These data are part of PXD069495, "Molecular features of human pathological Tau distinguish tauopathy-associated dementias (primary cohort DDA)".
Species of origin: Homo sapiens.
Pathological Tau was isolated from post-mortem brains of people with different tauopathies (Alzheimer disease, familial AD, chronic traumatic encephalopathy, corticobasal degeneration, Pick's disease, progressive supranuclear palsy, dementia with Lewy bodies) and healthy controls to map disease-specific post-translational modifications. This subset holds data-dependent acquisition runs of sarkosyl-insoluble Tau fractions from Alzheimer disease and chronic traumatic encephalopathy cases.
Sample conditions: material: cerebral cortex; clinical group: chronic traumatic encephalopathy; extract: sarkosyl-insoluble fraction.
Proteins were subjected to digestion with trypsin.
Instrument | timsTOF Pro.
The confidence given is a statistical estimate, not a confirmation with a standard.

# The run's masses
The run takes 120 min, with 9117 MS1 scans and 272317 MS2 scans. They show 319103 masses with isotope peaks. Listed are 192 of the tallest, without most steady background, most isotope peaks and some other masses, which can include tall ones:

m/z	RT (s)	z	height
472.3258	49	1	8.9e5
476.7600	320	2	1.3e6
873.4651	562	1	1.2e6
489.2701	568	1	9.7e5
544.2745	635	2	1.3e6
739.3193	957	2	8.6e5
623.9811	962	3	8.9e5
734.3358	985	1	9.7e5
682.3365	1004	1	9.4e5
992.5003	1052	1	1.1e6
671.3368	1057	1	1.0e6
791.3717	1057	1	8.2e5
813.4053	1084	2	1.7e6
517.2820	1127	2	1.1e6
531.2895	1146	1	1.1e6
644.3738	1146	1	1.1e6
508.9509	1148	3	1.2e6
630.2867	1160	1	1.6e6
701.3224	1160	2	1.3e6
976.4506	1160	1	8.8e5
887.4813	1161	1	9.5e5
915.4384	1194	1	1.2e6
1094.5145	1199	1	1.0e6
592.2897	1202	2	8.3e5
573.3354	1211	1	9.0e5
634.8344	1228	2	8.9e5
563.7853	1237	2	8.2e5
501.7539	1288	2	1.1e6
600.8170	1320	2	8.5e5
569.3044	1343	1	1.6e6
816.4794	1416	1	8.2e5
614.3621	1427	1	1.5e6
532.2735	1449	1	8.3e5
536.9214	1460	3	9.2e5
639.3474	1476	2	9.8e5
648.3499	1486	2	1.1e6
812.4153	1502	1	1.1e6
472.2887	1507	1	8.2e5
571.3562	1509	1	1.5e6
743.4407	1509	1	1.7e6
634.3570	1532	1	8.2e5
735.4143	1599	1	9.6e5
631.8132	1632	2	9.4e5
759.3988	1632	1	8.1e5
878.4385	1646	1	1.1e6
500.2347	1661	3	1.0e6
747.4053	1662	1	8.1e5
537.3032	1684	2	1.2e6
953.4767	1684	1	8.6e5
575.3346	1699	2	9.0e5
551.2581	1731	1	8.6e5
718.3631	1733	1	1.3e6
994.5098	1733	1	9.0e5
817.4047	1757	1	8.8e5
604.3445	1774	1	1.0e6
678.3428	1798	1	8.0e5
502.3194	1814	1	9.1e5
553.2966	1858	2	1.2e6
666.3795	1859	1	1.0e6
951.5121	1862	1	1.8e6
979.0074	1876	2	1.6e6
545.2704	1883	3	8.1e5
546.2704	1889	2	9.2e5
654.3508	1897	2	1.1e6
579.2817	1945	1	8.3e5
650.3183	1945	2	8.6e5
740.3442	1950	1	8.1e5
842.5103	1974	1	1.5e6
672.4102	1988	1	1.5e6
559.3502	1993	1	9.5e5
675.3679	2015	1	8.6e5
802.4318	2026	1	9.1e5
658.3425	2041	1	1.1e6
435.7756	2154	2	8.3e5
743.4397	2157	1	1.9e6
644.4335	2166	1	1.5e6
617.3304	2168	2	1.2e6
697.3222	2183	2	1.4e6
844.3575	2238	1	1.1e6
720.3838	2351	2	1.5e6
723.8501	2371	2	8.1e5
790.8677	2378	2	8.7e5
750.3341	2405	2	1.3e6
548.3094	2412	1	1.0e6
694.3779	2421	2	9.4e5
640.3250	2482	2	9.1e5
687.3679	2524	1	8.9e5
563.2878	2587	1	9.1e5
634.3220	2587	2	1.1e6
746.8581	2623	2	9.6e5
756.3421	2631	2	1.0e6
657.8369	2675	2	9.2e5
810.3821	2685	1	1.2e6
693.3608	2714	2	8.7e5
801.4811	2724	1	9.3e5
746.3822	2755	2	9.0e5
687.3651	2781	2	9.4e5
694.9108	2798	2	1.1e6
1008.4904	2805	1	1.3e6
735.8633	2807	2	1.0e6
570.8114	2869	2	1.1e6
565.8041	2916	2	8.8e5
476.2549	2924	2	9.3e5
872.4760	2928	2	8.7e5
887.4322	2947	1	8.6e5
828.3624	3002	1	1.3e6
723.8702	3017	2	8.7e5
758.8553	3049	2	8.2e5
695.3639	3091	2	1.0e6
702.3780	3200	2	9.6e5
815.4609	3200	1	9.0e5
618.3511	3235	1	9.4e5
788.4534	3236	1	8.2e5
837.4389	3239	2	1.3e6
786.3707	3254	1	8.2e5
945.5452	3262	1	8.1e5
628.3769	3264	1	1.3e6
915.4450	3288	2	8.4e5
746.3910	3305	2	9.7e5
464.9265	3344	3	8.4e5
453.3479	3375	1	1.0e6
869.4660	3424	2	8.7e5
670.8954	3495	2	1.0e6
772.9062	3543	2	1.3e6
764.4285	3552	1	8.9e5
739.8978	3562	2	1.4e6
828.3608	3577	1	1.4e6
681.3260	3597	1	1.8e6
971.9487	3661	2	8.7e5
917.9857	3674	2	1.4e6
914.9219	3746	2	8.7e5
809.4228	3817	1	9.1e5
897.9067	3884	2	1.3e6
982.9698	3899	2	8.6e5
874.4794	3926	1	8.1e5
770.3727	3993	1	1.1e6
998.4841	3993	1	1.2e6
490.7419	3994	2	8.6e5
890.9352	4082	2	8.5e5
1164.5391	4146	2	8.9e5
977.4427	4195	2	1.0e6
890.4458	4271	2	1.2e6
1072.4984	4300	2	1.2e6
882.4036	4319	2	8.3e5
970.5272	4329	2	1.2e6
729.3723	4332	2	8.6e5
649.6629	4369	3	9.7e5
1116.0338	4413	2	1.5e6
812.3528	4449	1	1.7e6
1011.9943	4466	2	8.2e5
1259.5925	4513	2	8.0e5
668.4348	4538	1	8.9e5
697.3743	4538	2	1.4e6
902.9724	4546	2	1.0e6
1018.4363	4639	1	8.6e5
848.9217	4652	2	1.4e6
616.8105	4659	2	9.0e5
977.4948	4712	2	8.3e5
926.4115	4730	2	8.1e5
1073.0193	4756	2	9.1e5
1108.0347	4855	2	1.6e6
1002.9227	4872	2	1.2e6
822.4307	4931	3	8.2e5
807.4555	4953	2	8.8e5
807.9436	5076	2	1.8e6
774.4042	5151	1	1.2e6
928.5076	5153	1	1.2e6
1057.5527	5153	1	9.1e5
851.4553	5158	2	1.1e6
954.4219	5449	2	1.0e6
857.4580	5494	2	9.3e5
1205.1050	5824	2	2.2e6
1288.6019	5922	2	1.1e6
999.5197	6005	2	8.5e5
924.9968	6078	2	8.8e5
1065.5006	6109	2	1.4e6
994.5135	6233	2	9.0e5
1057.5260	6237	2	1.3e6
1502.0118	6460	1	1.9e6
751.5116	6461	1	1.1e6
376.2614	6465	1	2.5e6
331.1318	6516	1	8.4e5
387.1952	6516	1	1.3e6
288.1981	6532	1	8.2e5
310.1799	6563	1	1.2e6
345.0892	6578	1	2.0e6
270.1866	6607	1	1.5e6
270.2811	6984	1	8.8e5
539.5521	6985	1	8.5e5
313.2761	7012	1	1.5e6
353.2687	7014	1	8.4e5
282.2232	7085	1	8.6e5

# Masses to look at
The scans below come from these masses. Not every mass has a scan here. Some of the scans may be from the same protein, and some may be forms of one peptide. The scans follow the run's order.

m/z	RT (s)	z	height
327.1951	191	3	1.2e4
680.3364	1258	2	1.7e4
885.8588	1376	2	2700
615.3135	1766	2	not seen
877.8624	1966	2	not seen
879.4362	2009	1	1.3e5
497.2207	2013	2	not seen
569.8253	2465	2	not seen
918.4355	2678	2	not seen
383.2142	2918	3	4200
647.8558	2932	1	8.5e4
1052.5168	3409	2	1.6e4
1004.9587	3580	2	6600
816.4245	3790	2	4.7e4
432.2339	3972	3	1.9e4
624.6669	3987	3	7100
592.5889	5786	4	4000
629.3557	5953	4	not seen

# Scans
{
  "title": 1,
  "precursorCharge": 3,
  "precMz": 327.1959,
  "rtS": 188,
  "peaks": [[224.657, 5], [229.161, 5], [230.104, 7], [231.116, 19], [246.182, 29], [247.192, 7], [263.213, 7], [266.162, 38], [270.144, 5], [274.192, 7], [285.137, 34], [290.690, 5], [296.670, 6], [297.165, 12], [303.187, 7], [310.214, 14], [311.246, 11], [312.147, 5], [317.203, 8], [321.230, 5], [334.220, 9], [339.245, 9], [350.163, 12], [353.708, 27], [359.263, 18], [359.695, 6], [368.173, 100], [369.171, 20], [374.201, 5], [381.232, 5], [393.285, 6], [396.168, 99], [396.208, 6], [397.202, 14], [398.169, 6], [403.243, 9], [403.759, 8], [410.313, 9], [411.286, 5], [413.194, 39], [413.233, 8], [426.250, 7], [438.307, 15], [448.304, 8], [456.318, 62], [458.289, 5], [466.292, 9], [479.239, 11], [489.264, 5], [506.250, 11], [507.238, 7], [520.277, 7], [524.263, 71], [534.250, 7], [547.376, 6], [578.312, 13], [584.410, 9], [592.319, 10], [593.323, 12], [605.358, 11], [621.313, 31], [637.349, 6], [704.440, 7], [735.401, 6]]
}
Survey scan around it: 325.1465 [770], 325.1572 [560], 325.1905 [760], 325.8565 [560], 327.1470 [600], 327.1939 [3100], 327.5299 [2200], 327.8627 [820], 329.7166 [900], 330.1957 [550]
Top hit: unidentified

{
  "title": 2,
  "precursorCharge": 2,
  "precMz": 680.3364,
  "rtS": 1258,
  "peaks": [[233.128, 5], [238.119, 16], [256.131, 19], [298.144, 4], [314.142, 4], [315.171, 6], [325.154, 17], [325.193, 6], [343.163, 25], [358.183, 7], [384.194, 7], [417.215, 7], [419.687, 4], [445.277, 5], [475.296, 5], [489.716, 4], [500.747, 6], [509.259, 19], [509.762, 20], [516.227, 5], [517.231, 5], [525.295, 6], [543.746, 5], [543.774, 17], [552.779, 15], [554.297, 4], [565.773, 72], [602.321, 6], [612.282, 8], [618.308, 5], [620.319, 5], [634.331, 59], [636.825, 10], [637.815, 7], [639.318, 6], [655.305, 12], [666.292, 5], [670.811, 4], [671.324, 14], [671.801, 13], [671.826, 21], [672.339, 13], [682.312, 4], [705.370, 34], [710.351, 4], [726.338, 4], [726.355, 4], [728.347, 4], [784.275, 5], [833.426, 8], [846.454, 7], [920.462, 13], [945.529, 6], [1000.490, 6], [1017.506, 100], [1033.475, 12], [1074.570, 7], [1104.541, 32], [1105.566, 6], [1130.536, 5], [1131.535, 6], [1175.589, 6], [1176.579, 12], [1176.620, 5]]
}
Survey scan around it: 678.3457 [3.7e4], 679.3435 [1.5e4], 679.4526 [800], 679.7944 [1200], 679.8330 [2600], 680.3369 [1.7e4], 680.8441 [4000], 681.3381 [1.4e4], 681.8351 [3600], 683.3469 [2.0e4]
Top hit: SPASPSQAPYAQR (prob. 99%)
Peak labels:
* 634.33 = y5
* 705.37 = y6
* 833.43 = y7
* 417.22 = y7++
* 920.46 = y8
* 1017.51 = y9
* 509.26 = y9++
* 1104.54 = y10
* 552.78 = y10++
* 1175.59 = y11
* 636.83 = y12++
* 256.13 = b3
* 343.16 = b4
* 655.31 = b7
* 726.34 = b8
* 1000.49 = y9-NH3
* 500.75 = y9-NH3++
* 543.77 = y10-H2O++
* 238.12 = b3-H2O
* 325.15 = b4-H2O
* 671.32 = prec-H2O++
* 671.83 = prec-NH3++
* 509.76 = y9++ iso1

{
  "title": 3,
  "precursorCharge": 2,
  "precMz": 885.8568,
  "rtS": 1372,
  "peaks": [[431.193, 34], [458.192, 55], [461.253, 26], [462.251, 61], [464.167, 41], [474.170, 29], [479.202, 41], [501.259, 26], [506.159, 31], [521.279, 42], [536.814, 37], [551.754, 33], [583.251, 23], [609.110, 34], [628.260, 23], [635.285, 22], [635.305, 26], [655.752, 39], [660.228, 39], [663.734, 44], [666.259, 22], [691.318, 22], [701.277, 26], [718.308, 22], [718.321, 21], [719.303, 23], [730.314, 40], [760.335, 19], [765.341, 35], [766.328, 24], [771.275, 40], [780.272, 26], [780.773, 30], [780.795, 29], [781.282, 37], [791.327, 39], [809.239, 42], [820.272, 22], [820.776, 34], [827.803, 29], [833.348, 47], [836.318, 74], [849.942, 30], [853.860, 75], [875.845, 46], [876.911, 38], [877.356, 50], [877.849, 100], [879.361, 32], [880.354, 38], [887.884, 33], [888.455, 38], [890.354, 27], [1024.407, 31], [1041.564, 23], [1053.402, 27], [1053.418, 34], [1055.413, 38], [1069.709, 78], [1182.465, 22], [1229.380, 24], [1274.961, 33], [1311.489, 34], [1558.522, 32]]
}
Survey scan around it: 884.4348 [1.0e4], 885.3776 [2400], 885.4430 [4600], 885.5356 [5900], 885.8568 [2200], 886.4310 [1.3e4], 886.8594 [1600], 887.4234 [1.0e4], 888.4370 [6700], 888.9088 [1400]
Top hit: VLDDQM(ox)C(pam)DEC(pam)QGTR (prob. 70%)
Peak labels:
* 461.25 = y4
* 635.29 = y5
* 879.36 = y7
* 1053.40 = y8
* 836.32 = y13++
* 718.31 = b6
* 1311.49 = y10-NH3
* 655.75 = y10-H2O++
* 771.28 = y12-NH3++
* 827.80 = y13-NH3++
* 701.28 = b6-NH3
* 853.86 = prec-CH4SO++
* 877.36 = prec-NH3++
* 877.85 = prec-NH3++ iso1

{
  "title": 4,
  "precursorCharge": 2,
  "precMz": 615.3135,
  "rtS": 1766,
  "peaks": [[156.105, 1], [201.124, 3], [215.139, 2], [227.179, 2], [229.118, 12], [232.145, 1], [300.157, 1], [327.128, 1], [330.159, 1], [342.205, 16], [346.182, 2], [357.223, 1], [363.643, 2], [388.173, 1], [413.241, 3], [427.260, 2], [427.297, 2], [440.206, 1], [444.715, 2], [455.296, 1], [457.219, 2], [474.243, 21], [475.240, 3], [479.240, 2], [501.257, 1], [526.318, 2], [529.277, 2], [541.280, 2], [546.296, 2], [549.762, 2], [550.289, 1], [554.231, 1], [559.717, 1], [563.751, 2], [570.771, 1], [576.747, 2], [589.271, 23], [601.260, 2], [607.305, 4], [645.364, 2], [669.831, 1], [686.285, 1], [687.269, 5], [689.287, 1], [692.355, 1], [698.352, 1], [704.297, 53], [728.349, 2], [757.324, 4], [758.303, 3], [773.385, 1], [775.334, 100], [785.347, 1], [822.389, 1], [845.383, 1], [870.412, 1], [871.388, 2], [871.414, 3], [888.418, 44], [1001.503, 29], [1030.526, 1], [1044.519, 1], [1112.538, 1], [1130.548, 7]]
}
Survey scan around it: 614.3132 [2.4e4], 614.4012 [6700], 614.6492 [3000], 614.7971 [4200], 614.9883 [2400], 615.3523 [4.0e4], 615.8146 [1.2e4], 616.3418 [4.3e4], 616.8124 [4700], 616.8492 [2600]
Top hit: unknown

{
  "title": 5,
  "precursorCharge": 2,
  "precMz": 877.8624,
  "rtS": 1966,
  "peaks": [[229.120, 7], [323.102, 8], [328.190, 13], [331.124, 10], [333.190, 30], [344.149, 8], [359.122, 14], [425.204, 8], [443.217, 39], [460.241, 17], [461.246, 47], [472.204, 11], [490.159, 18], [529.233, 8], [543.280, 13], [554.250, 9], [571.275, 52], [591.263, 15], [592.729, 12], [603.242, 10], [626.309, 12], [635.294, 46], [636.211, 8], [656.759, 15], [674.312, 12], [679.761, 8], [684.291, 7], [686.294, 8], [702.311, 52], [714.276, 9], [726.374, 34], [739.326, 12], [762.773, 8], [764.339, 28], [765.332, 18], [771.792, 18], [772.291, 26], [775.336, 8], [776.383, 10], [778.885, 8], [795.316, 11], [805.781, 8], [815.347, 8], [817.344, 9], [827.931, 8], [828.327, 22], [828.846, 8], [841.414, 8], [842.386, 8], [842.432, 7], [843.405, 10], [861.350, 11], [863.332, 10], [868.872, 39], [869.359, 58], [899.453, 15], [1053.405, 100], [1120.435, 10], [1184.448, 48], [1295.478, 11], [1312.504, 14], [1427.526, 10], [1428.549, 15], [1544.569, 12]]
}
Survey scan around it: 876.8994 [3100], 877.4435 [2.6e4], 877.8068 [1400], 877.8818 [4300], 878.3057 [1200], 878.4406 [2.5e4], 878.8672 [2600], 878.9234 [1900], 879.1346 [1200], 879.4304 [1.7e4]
Top hit: VLDDQMC(pam)DEC(pam)QGTR (prob. 99%)
Peak labels:
* 333.19 = y3
* 461.25 = y4
* 635.29 = y5
* 764.34 = y6
* 1053.41 = y8
* 1184.45 = y9
* 592.73 = y9++
* 1312.50 = y10
* 656.76 = y10++
* 1427.53 = y11
* 714.28 = y11++
* 771.79 = y12++
* 828.33 = y13++
* 328.19 = b3
* 443.22 = b4
* 571.28 = b5
* 702.31 = b6
* 1120.44 = b9
* 861.35 = y7-H2O
* 1295.48 = y10-NH3
* 762.77 = y12-H2O++
* 425.20 = b4-H2O
* 554.25 = b5-NH3
* 684.29 = b6-H2O
* 543.28 = a5
* 868.87 = prec-H2O++
* 869.36 = prec-NH3++
* 229.12 = internal LD
* 359.12 = internal DDQ
* 472.20 = internal LDDQ
* 490.16 = internal DDQM
* 772.29 = y12++ iso1

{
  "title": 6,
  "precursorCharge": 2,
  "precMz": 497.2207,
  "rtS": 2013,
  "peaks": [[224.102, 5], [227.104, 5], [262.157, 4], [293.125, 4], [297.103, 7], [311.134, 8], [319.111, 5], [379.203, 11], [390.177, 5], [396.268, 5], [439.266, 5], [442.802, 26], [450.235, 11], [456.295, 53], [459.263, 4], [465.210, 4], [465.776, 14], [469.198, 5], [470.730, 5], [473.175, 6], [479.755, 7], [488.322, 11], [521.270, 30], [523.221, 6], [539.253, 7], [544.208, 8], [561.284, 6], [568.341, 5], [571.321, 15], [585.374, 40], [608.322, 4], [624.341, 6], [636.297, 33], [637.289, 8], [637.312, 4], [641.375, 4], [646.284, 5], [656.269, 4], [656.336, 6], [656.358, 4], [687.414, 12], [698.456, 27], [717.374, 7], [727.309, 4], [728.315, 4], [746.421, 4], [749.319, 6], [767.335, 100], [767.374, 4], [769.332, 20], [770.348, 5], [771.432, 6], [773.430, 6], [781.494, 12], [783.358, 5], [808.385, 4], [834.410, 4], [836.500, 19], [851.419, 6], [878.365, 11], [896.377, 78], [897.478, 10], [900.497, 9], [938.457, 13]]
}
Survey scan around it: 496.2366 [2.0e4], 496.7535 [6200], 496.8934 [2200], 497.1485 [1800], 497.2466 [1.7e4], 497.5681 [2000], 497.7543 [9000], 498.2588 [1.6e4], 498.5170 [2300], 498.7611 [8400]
Top hit: PEMDATSSR (prob. 99%)
Peak labels:
* 450.24 = y4
* 521.27 = y5
* 636.30 = y6
* 767.34 = y7
* 896.38 = y8
* 227.10 = b2
* 473.18 = b4
* 544.21 = b5
* 749.32 = y7-H2O
* 878.37 = y8-H2O

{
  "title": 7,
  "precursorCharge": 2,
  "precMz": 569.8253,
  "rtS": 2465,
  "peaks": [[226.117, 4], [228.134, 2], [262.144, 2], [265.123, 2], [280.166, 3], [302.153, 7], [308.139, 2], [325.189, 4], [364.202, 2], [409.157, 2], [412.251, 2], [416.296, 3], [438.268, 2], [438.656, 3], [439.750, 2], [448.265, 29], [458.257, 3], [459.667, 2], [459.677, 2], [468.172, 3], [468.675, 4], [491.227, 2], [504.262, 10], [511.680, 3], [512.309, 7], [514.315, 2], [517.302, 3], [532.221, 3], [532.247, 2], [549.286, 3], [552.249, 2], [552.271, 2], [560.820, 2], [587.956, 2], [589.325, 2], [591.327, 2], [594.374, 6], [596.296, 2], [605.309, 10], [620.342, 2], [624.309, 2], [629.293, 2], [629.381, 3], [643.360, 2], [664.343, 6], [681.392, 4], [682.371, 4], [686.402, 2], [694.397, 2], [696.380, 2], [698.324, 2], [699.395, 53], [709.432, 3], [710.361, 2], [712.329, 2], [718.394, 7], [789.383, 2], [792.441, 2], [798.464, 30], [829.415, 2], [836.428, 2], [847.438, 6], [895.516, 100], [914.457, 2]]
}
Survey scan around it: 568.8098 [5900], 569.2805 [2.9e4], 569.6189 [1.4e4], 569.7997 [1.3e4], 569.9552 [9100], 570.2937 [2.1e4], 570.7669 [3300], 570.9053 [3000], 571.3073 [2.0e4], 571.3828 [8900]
Top hit: DKPVQIRPW (prob. 99%)
Peak labels:
* 302.15 = y2
* 458.26 = y3
* 699.40 = y5
* 798.46 = y6
* 895.52 = y7
* 448.27 = y7++
* 512.31 = y8++
* 681.39 = b6
* 682.37 = y5-NH3
* 439.75 = y7-NH3++
* 226.12 = b2-H2O
* 560.82 = prec-H2O++
* 228.13 = internal VQ
* 325.19 = internal PVQ
* 594.37 = internal PVQIR

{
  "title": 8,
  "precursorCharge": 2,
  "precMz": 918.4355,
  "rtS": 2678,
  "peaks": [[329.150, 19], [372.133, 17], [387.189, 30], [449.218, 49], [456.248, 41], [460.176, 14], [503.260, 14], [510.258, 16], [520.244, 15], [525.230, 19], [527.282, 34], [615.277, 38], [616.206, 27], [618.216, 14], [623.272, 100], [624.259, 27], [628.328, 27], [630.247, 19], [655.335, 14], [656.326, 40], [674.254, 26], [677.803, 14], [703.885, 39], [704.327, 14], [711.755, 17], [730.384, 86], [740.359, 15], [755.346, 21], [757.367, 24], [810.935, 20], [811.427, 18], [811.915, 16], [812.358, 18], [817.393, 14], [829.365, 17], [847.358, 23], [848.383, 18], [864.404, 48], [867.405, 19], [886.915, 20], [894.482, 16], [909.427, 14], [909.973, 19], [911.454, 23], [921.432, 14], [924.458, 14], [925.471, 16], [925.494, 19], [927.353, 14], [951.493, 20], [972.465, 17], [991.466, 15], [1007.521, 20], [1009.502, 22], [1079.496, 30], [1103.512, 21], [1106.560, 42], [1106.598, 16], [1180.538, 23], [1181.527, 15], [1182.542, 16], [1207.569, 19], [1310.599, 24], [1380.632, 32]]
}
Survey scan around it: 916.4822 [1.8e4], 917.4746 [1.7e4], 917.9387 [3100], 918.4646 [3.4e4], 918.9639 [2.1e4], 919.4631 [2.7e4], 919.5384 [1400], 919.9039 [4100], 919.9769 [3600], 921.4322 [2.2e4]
Top hit: DVLQAETSQQLC(pam)C(pam)QK (prob. 99%)
Peak labels:
* 449.22 = y3
* 623.27 = y4
* 864.40 = y6
* 1079.50 = y8
* 1180.54 = y9
* 1380.63 = y11
* 456.25 = b4
* 527.28 = b5
* 656.33 = b6
* 757.37 = b7
* 972.47 = b9
* 510.26 = b5-NH3
* 740.36 = b7-NH3
* 628.33 = a6
* 909.43 = prec-H2O++

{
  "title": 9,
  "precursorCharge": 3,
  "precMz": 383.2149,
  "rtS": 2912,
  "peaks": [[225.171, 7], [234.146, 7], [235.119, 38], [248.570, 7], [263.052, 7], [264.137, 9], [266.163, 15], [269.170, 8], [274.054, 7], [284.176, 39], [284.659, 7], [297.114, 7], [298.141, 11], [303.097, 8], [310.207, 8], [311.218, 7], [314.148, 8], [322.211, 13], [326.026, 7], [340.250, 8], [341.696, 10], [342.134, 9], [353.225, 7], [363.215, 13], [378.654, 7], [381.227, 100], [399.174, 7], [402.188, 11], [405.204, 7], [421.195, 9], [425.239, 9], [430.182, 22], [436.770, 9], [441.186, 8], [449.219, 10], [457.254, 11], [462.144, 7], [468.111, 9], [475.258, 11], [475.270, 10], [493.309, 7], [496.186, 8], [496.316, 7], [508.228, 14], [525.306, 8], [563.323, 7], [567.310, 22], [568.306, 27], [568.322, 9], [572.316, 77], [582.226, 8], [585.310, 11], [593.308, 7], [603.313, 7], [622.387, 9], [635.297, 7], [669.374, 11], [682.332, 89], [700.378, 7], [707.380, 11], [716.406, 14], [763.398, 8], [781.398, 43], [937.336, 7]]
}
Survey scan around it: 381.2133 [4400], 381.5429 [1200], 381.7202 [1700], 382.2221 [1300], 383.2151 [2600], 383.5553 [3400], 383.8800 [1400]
Top hit: GPLVVDWPHK (prob. 99%)
Peak labels:
* 284.18 = y2
* 381.23 = y3
* 567.31 = y4
* 682.33 = y5
* 781.40 = y6
* 266.16 = y2-H2O
* 363.22 = y3-H2O
* 763.40 = y6-H2O
* 563.32 = b6-H2O

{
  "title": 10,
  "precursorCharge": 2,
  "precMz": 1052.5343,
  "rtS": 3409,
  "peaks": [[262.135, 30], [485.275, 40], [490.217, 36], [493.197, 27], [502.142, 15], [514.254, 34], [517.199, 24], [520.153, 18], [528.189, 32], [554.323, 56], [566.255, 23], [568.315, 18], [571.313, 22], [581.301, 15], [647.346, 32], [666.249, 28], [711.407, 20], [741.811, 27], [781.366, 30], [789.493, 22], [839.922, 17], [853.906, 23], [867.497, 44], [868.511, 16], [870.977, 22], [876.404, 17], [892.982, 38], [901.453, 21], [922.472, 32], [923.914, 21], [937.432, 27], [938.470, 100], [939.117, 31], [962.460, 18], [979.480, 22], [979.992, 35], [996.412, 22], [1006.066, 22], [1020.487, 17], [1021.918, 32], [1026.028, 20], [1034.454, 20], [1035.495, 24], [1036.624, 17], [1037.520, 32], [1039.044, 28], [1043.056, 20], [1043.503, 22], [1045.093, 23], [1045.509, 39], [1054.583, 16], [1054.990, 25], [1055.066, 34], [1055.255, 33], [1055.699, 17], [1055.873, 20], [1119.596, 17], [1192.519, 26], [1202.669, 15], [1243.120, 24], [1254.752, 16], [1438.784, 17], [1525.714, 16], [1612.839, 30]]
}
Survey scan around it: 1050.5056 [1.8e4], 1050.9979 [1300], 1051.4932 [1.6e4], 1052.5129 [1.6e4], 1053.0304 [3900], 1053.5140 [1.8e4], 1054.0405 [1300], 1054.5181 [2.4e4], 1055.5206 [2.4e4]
Top hit: IDGNLVVRPYTPISSDDDK (prob. 90%)
Peak labels:
* 262.14 = y2
* 666.25 = y6
* 876.40 = y8
* 938.47 = y17++
* 711.41 = b7
* 867.50 = b8
* 1438.78 = b13
* 1612.84 = b15
* 979.48 = b18++
* 901.45 = y16-NH3++
* 1043.50 = prec-H2O++

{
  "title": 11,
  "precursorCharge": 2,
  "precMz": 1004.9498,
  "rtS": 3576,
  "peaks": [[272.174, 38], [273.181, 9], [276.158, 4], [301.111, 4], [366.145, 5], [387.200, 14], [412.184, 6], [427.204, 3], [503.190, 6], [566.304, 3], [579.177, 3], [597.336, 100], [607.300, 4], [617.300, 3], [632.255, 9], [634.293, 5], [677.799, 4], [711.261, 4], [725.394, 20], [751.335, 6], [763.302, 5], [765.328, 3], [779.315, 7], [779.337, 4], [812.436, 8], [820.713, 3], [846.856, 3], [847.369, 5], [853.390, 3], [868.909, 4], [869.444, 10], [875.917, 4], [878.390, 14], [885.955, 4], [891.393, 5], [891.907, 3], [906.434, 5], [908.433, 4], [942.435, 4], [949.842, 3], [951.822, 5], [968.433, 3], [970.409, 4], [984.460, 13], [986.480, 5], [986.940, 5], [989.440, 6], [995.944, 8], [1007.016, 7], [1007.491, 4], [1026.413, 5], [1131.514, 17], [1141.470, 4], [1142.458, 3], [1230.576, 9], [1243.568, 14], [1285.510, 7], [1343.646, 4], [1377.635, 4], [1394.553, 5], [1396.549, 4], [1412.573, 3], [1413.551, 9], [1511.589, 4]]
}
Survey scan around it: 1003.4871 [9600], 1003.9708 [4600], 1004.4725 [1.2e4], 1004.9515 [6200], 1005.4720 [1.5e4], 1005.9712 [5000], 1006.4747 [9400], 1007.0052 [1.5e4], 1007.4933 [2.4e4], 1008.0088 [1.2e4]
Top hit: NLSDSDFVM(ox)DGSQPLDPR (prob. 99%)
Peak labels:
* 272.17 = y2
* 387.20 = y3
* 597.34 = y5
* 725.39 = y6
* 812.44 = y7
* 869.44 = y8
* 984.46 = y9
* 1131.51 = y10
* 1230.58 = y11
* 1377.64 = y12
* 891.39 = y16++
* 632.26 = b6
* 779.32 = b7
* 878.39 = b8
* 1412.57 = b13
* 412.18 = b4-H2O
* 1394.55 = b13-H2O
* 995.94 = prec-H2O++

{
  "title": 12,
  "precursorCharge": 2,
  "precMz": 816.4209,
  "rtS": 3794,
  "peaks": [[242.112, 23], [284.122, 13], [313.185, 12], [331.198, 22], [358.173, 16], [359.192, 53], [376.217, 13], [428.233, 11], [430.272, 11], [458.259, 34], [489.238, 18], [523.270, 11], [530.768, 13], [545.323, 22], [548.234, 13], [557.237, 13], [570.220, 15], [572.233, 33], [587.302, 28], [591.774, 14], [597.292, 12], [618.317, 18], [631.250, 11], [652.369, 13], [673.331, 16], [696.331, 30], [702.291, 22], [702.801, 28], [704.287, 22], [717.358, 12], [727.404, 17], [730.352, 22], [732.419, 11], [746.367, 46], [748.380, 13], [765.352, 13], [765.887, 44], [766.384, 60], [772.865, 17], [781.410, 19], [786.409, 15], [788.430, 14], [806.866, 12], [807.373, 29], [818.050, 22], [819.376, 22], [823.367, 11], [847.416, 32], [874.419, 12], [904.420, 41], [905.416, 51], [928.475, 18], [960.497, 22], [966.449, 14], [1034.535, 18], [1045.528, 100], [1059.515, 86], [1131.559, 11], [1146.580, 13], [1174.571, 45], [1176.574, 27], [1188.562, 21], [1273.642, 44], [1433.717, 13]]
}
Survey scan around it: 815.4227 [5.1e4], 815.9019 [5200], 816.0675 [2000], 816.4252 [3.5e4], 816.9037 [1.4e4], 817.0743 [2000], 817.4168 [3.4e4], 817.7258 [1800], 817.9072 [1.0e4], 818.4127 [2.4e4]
Top hit: not identified
A peptide near this m/z would explain some peaks: SSALQWLTPEQTSGK/2 at m/z 816.92, with b4 359.19, b6 673.33, y7 746.37, b7 786.41, y8 847.42, y9 960.50, y10 1146.58

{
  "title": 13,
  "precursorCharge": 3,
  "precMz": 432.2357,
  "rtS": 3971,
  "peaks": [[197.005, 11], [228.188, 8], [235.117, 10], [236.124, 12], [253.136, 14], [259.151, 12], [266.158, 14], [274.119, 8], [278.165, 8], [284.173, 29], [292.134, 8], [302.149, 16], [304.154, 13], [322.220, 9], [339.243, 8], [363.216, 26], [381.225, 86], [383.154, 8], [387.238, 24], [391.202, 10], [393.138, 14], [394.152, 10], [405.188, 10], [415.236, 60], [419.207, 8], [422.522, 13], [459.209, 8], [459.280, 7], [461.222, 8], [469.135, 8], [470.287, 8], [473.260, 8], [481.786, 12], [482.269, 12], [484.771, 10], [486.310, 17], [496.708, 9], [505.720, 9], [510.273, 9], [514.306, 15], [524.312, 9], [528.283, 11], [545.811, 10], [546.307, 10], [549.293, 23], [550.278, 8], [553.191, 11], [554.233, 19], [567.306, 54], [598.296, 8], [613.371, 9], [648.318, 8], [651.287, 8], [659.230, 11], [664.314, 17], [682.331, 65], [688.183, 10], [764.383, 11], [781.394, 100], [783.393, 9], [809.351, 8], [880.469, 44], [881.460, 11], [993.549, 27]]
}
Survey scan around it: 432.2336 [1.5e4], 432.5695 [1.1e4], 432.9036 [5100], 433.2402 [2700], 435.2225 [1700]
Compared with scan 9, the neutral mass is about 147.06 Da heavier. Shared peaks include that scan's y2, y3, y4, y5 and y6.
Top hit: FGPLVVDWPHK (prob. 99%)
Peak labels:
* 284.17 = y2
* 381.23 = y3
* 567.31 = y4
* 682.33 = y5
* 781.39 = y6
* 391.20 = y6++
* 880.47 = y7
* 993.55 = y8
* 545.81 = y9++
* 302.15 = b3
* 415.24 = b4
* 514.31 = b5
* 613.37 = b6
* 363.22 = y3-H2O
* 549.29 = y4-H2O
* 550.28 = y4-NH3
* 664.31 = y5-H2O
* 764.38 = y6-NH3
* 387.24 = a4
* 486.31 = a5
* 524.31 = internal PLVVD

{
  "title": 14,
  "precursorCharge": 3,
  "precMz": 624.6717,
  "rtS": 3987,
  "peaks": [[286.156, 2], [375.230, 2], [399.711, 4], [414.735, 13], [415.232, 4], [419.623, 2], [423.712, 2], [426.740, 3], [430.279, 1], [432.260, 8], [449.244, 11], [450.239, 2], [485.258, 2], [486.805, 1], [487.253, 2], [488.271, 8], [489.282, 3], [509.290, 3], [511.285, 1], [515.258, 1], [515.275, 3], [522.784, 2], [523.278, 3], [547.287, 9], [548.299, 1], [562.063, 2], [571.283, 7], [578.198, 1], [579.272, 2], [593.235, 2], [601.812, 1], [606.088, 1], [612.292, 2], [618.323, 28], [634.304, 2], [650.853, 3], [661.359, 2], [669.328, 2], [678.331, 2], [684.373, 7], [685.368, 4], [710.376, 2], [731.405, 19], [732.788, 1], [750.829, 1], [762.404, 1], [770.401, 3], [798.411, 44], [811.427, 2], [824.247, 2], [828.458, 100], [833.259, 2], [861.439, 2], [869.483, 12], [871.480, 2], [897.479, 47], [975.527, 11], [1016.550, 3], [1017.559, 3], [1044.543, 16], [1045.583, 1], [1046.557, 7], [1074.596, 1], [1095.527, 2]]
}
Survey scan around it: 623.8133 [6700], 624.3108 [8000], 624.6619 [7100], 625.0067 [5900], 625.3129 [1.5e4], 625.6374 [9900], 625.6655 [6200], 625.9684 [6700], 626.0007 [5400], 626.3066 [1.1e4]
Top hit: ERPTSLNVFPLADGTVR (prob. 99%)
Peak labels:
* 375.23 = y3
* 432.26 = y4
* 547.29 = y5
* 618.32 = y6
* 731.41 = y7
* 828.46 = y8
* 414.74 = y8++
* 975.53 = y9
* 488.27 = y9++
* 1074.60 = y10
* 286.16 = b2
* 571.28 = b5
* 684.37 = b6
* 798.41 = b7
* 399.71 = b7++
* 897.48 = b8
* 449.24 = b8++
* 1044.54 = b9
* 522.78 = b9++
* 415.23 = y4-NH3
* 811.43 = y8-NH3
* 869.48 = a8
* 1016.55 = a9
* 1017.56 = a9 iso1

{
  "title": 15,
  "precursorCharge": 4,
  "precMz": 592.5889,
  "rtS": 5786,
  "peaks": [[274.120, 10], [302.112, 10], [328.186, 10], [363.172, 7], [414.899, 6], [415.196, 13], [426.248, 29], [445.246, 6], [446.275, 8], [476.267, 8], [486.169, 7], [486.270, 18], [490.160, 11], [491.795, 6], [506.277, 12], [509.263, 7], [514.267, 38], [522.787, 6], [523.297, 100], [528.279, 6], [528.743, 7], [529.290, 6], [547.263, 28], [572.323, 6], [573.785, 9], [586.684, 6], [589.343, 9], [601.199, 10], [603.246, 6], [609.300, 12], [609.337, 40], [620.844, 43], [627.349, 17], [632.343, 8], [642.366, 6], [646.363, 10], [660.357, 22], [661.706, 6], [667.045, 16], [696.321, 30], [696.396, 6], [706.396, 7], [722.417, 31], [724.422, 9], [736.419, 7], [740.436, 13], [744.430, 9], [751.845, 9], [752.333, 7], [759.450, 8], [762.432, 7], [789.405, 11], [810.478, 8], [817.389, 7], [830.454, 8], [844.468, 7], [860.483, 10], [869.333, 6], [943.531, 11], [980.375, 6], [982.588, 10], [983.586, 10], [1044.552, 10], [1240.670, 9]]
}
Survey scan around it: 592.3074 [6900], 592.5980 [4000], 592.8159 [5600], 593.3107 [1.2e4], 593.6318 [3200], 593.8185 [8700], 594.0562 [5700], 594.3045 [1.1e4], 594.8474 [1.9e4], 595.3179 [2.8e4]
Top hit: ALPSPQHILGLPVGQHIYLSAR (prob. 90%)
Peak labels:
* 446.28 = y4
* 609.34 = y5
* 722.42 = y6
* 1044.55 = y9
* 522.79 = y9++
* 572.32 = y10++
* 1240.67 = y11
* 620.84 = y11++
* 762.43 = y14++
* 667.05 = y18+++
* 844.47 = b8
* 514.27 = y9-NH3++
* 810.48 = y15-NH3++
* 547.26 = internal PSPQH
* 589.34 = internal PQHIL

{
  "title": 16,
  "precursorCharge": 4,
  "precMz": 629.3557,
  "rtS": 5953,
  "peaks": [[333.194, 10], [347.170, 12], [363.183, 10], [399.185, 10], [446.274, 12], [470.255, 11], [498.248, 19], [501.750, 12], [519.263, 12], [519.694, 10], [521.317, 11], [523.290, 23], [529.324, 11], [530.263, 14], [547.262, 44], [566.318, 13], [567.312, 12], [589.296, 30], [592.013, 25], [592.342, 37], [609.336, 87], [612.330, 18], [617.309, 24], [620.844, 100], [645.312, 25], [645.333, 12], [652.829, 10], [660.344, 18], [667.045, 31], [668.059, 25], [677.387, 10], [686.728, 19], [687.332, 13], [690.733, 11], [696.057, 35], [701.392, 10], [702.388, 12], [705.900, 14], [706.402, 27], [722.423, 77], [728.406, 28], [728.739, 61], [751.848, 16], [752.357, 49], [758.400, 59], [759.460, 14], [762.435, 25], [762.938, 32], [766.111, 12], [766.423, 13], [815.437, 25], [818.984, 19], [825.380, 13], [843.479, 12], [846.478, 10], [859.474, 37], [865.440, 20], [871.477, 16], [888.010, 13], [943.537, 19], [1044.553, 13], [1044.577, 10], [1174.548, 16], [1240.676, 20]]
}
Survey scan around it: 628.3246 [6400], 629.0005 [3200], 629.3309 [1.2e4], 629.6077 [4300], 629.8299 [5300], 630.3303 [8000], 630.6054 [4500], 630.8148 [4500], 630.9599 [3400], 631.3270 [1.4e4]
Compared with scan 15, this peptide measures about 147.07 Da heavier. Shared peaks include scan 15's y4, y5, y6, y9, y11, y11++, y14++ and y18+++.
Top hit: FALPSPQHILGLPVGQHIYLSAR (prob. 99%)
Peak labels:
* 333.19 = y3
* 446.27 = y4
* 609.34 = y5
* 722.42 = y6
* 859.47 = y7
* 1044.55 = y9
* 1240.68 = y11
* 620.84 = y11++
* 677.39 = y12++
* 705.90 = y13++
* 762.44 = y14++
* 818.98 = y15++
* 592.01 = y16+++
* 667.05 = y18+++
* 696.06 = y19+++
* 728.41 = y20+++
* 766.11 = y21+++
* 612.33 = y11-NH3++
* 547.26 = internal PSPQH
* 660.34 = internal PSPQHI
* 592.34 = y16+++ iso1
* 728.74 = y20+++ iso1
* 762.94 = y14++ iso1

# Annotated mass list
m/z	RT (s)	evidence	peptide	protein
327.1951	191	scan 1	not assigned	-
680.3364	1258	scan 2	SPASPSQAPYAQR	CPEB3
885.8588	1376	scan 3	VLDDQM(ox)C(pam)DEC(pam)QGTR (uncertain)	CPEB3, if the peptide is right
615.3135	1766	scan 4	not assigned	-
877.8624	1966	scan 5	VLDDQMC(pam)DEC(pam)QGTR	CPEB3
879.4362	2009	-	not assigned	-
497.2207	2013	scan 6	PEMDATSSR	MAPK8IP3
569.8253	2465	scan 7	DKPVQIRPW	CPEB3 (or a close relative)
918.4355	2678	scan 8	DVLQAETSQQLC(pam)C(pam)QK	SNX6
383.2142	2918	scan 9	GPLVVDWPHK	CPEB3 (or a close relative)
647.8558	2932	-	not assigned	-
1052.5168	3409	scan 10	IDGNLVVRPYTPISSDDDK	CYB5R3
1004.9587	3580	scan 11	NLSDSDFVM(ox)DGSQPLDPR	CPEB3 (or a close relative)
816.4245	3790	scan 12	not assigned	-
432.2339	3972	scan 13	FGPLVVDWPHK	CPEB3 (or a close relative)
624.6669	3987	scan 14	ERPTSLNVFPLADGTVR	MAPK8IP3
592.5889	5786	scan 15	ALPSPQHILGLPVGQHIYLSAR	CYB5R3
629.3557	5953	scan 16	FALPSPQHILGLPVGQHIYLSAR	CYB5R3

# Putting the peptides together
- Scans 2, 5, 7, 9, 11 and 13: 6 peptides of Cytoplasmic polyadenylation element-binding protein 3 (CPEB3, Q8NE35). These scans cover residues 192-204, 464-474, 522-548 and 630-643 of its 698 residues. 4 of the peptides could also come from a close relative. Scan 3 may belong here too.
- Scans 6 and 14: 2 peptides of C-Jun-amino-terminal kinase-interacting protein 3 (MAPK8IP3, Q9UPT6). These scans cover residues 203-219 and 764-772 of its 1336 residues.
- Scans 10, 15 and 16: 3 peptides of NADH-cytochrome b5 reductase 3 (CYB5R3, P00387). These scans cover residues 62-103 of its 301 residues.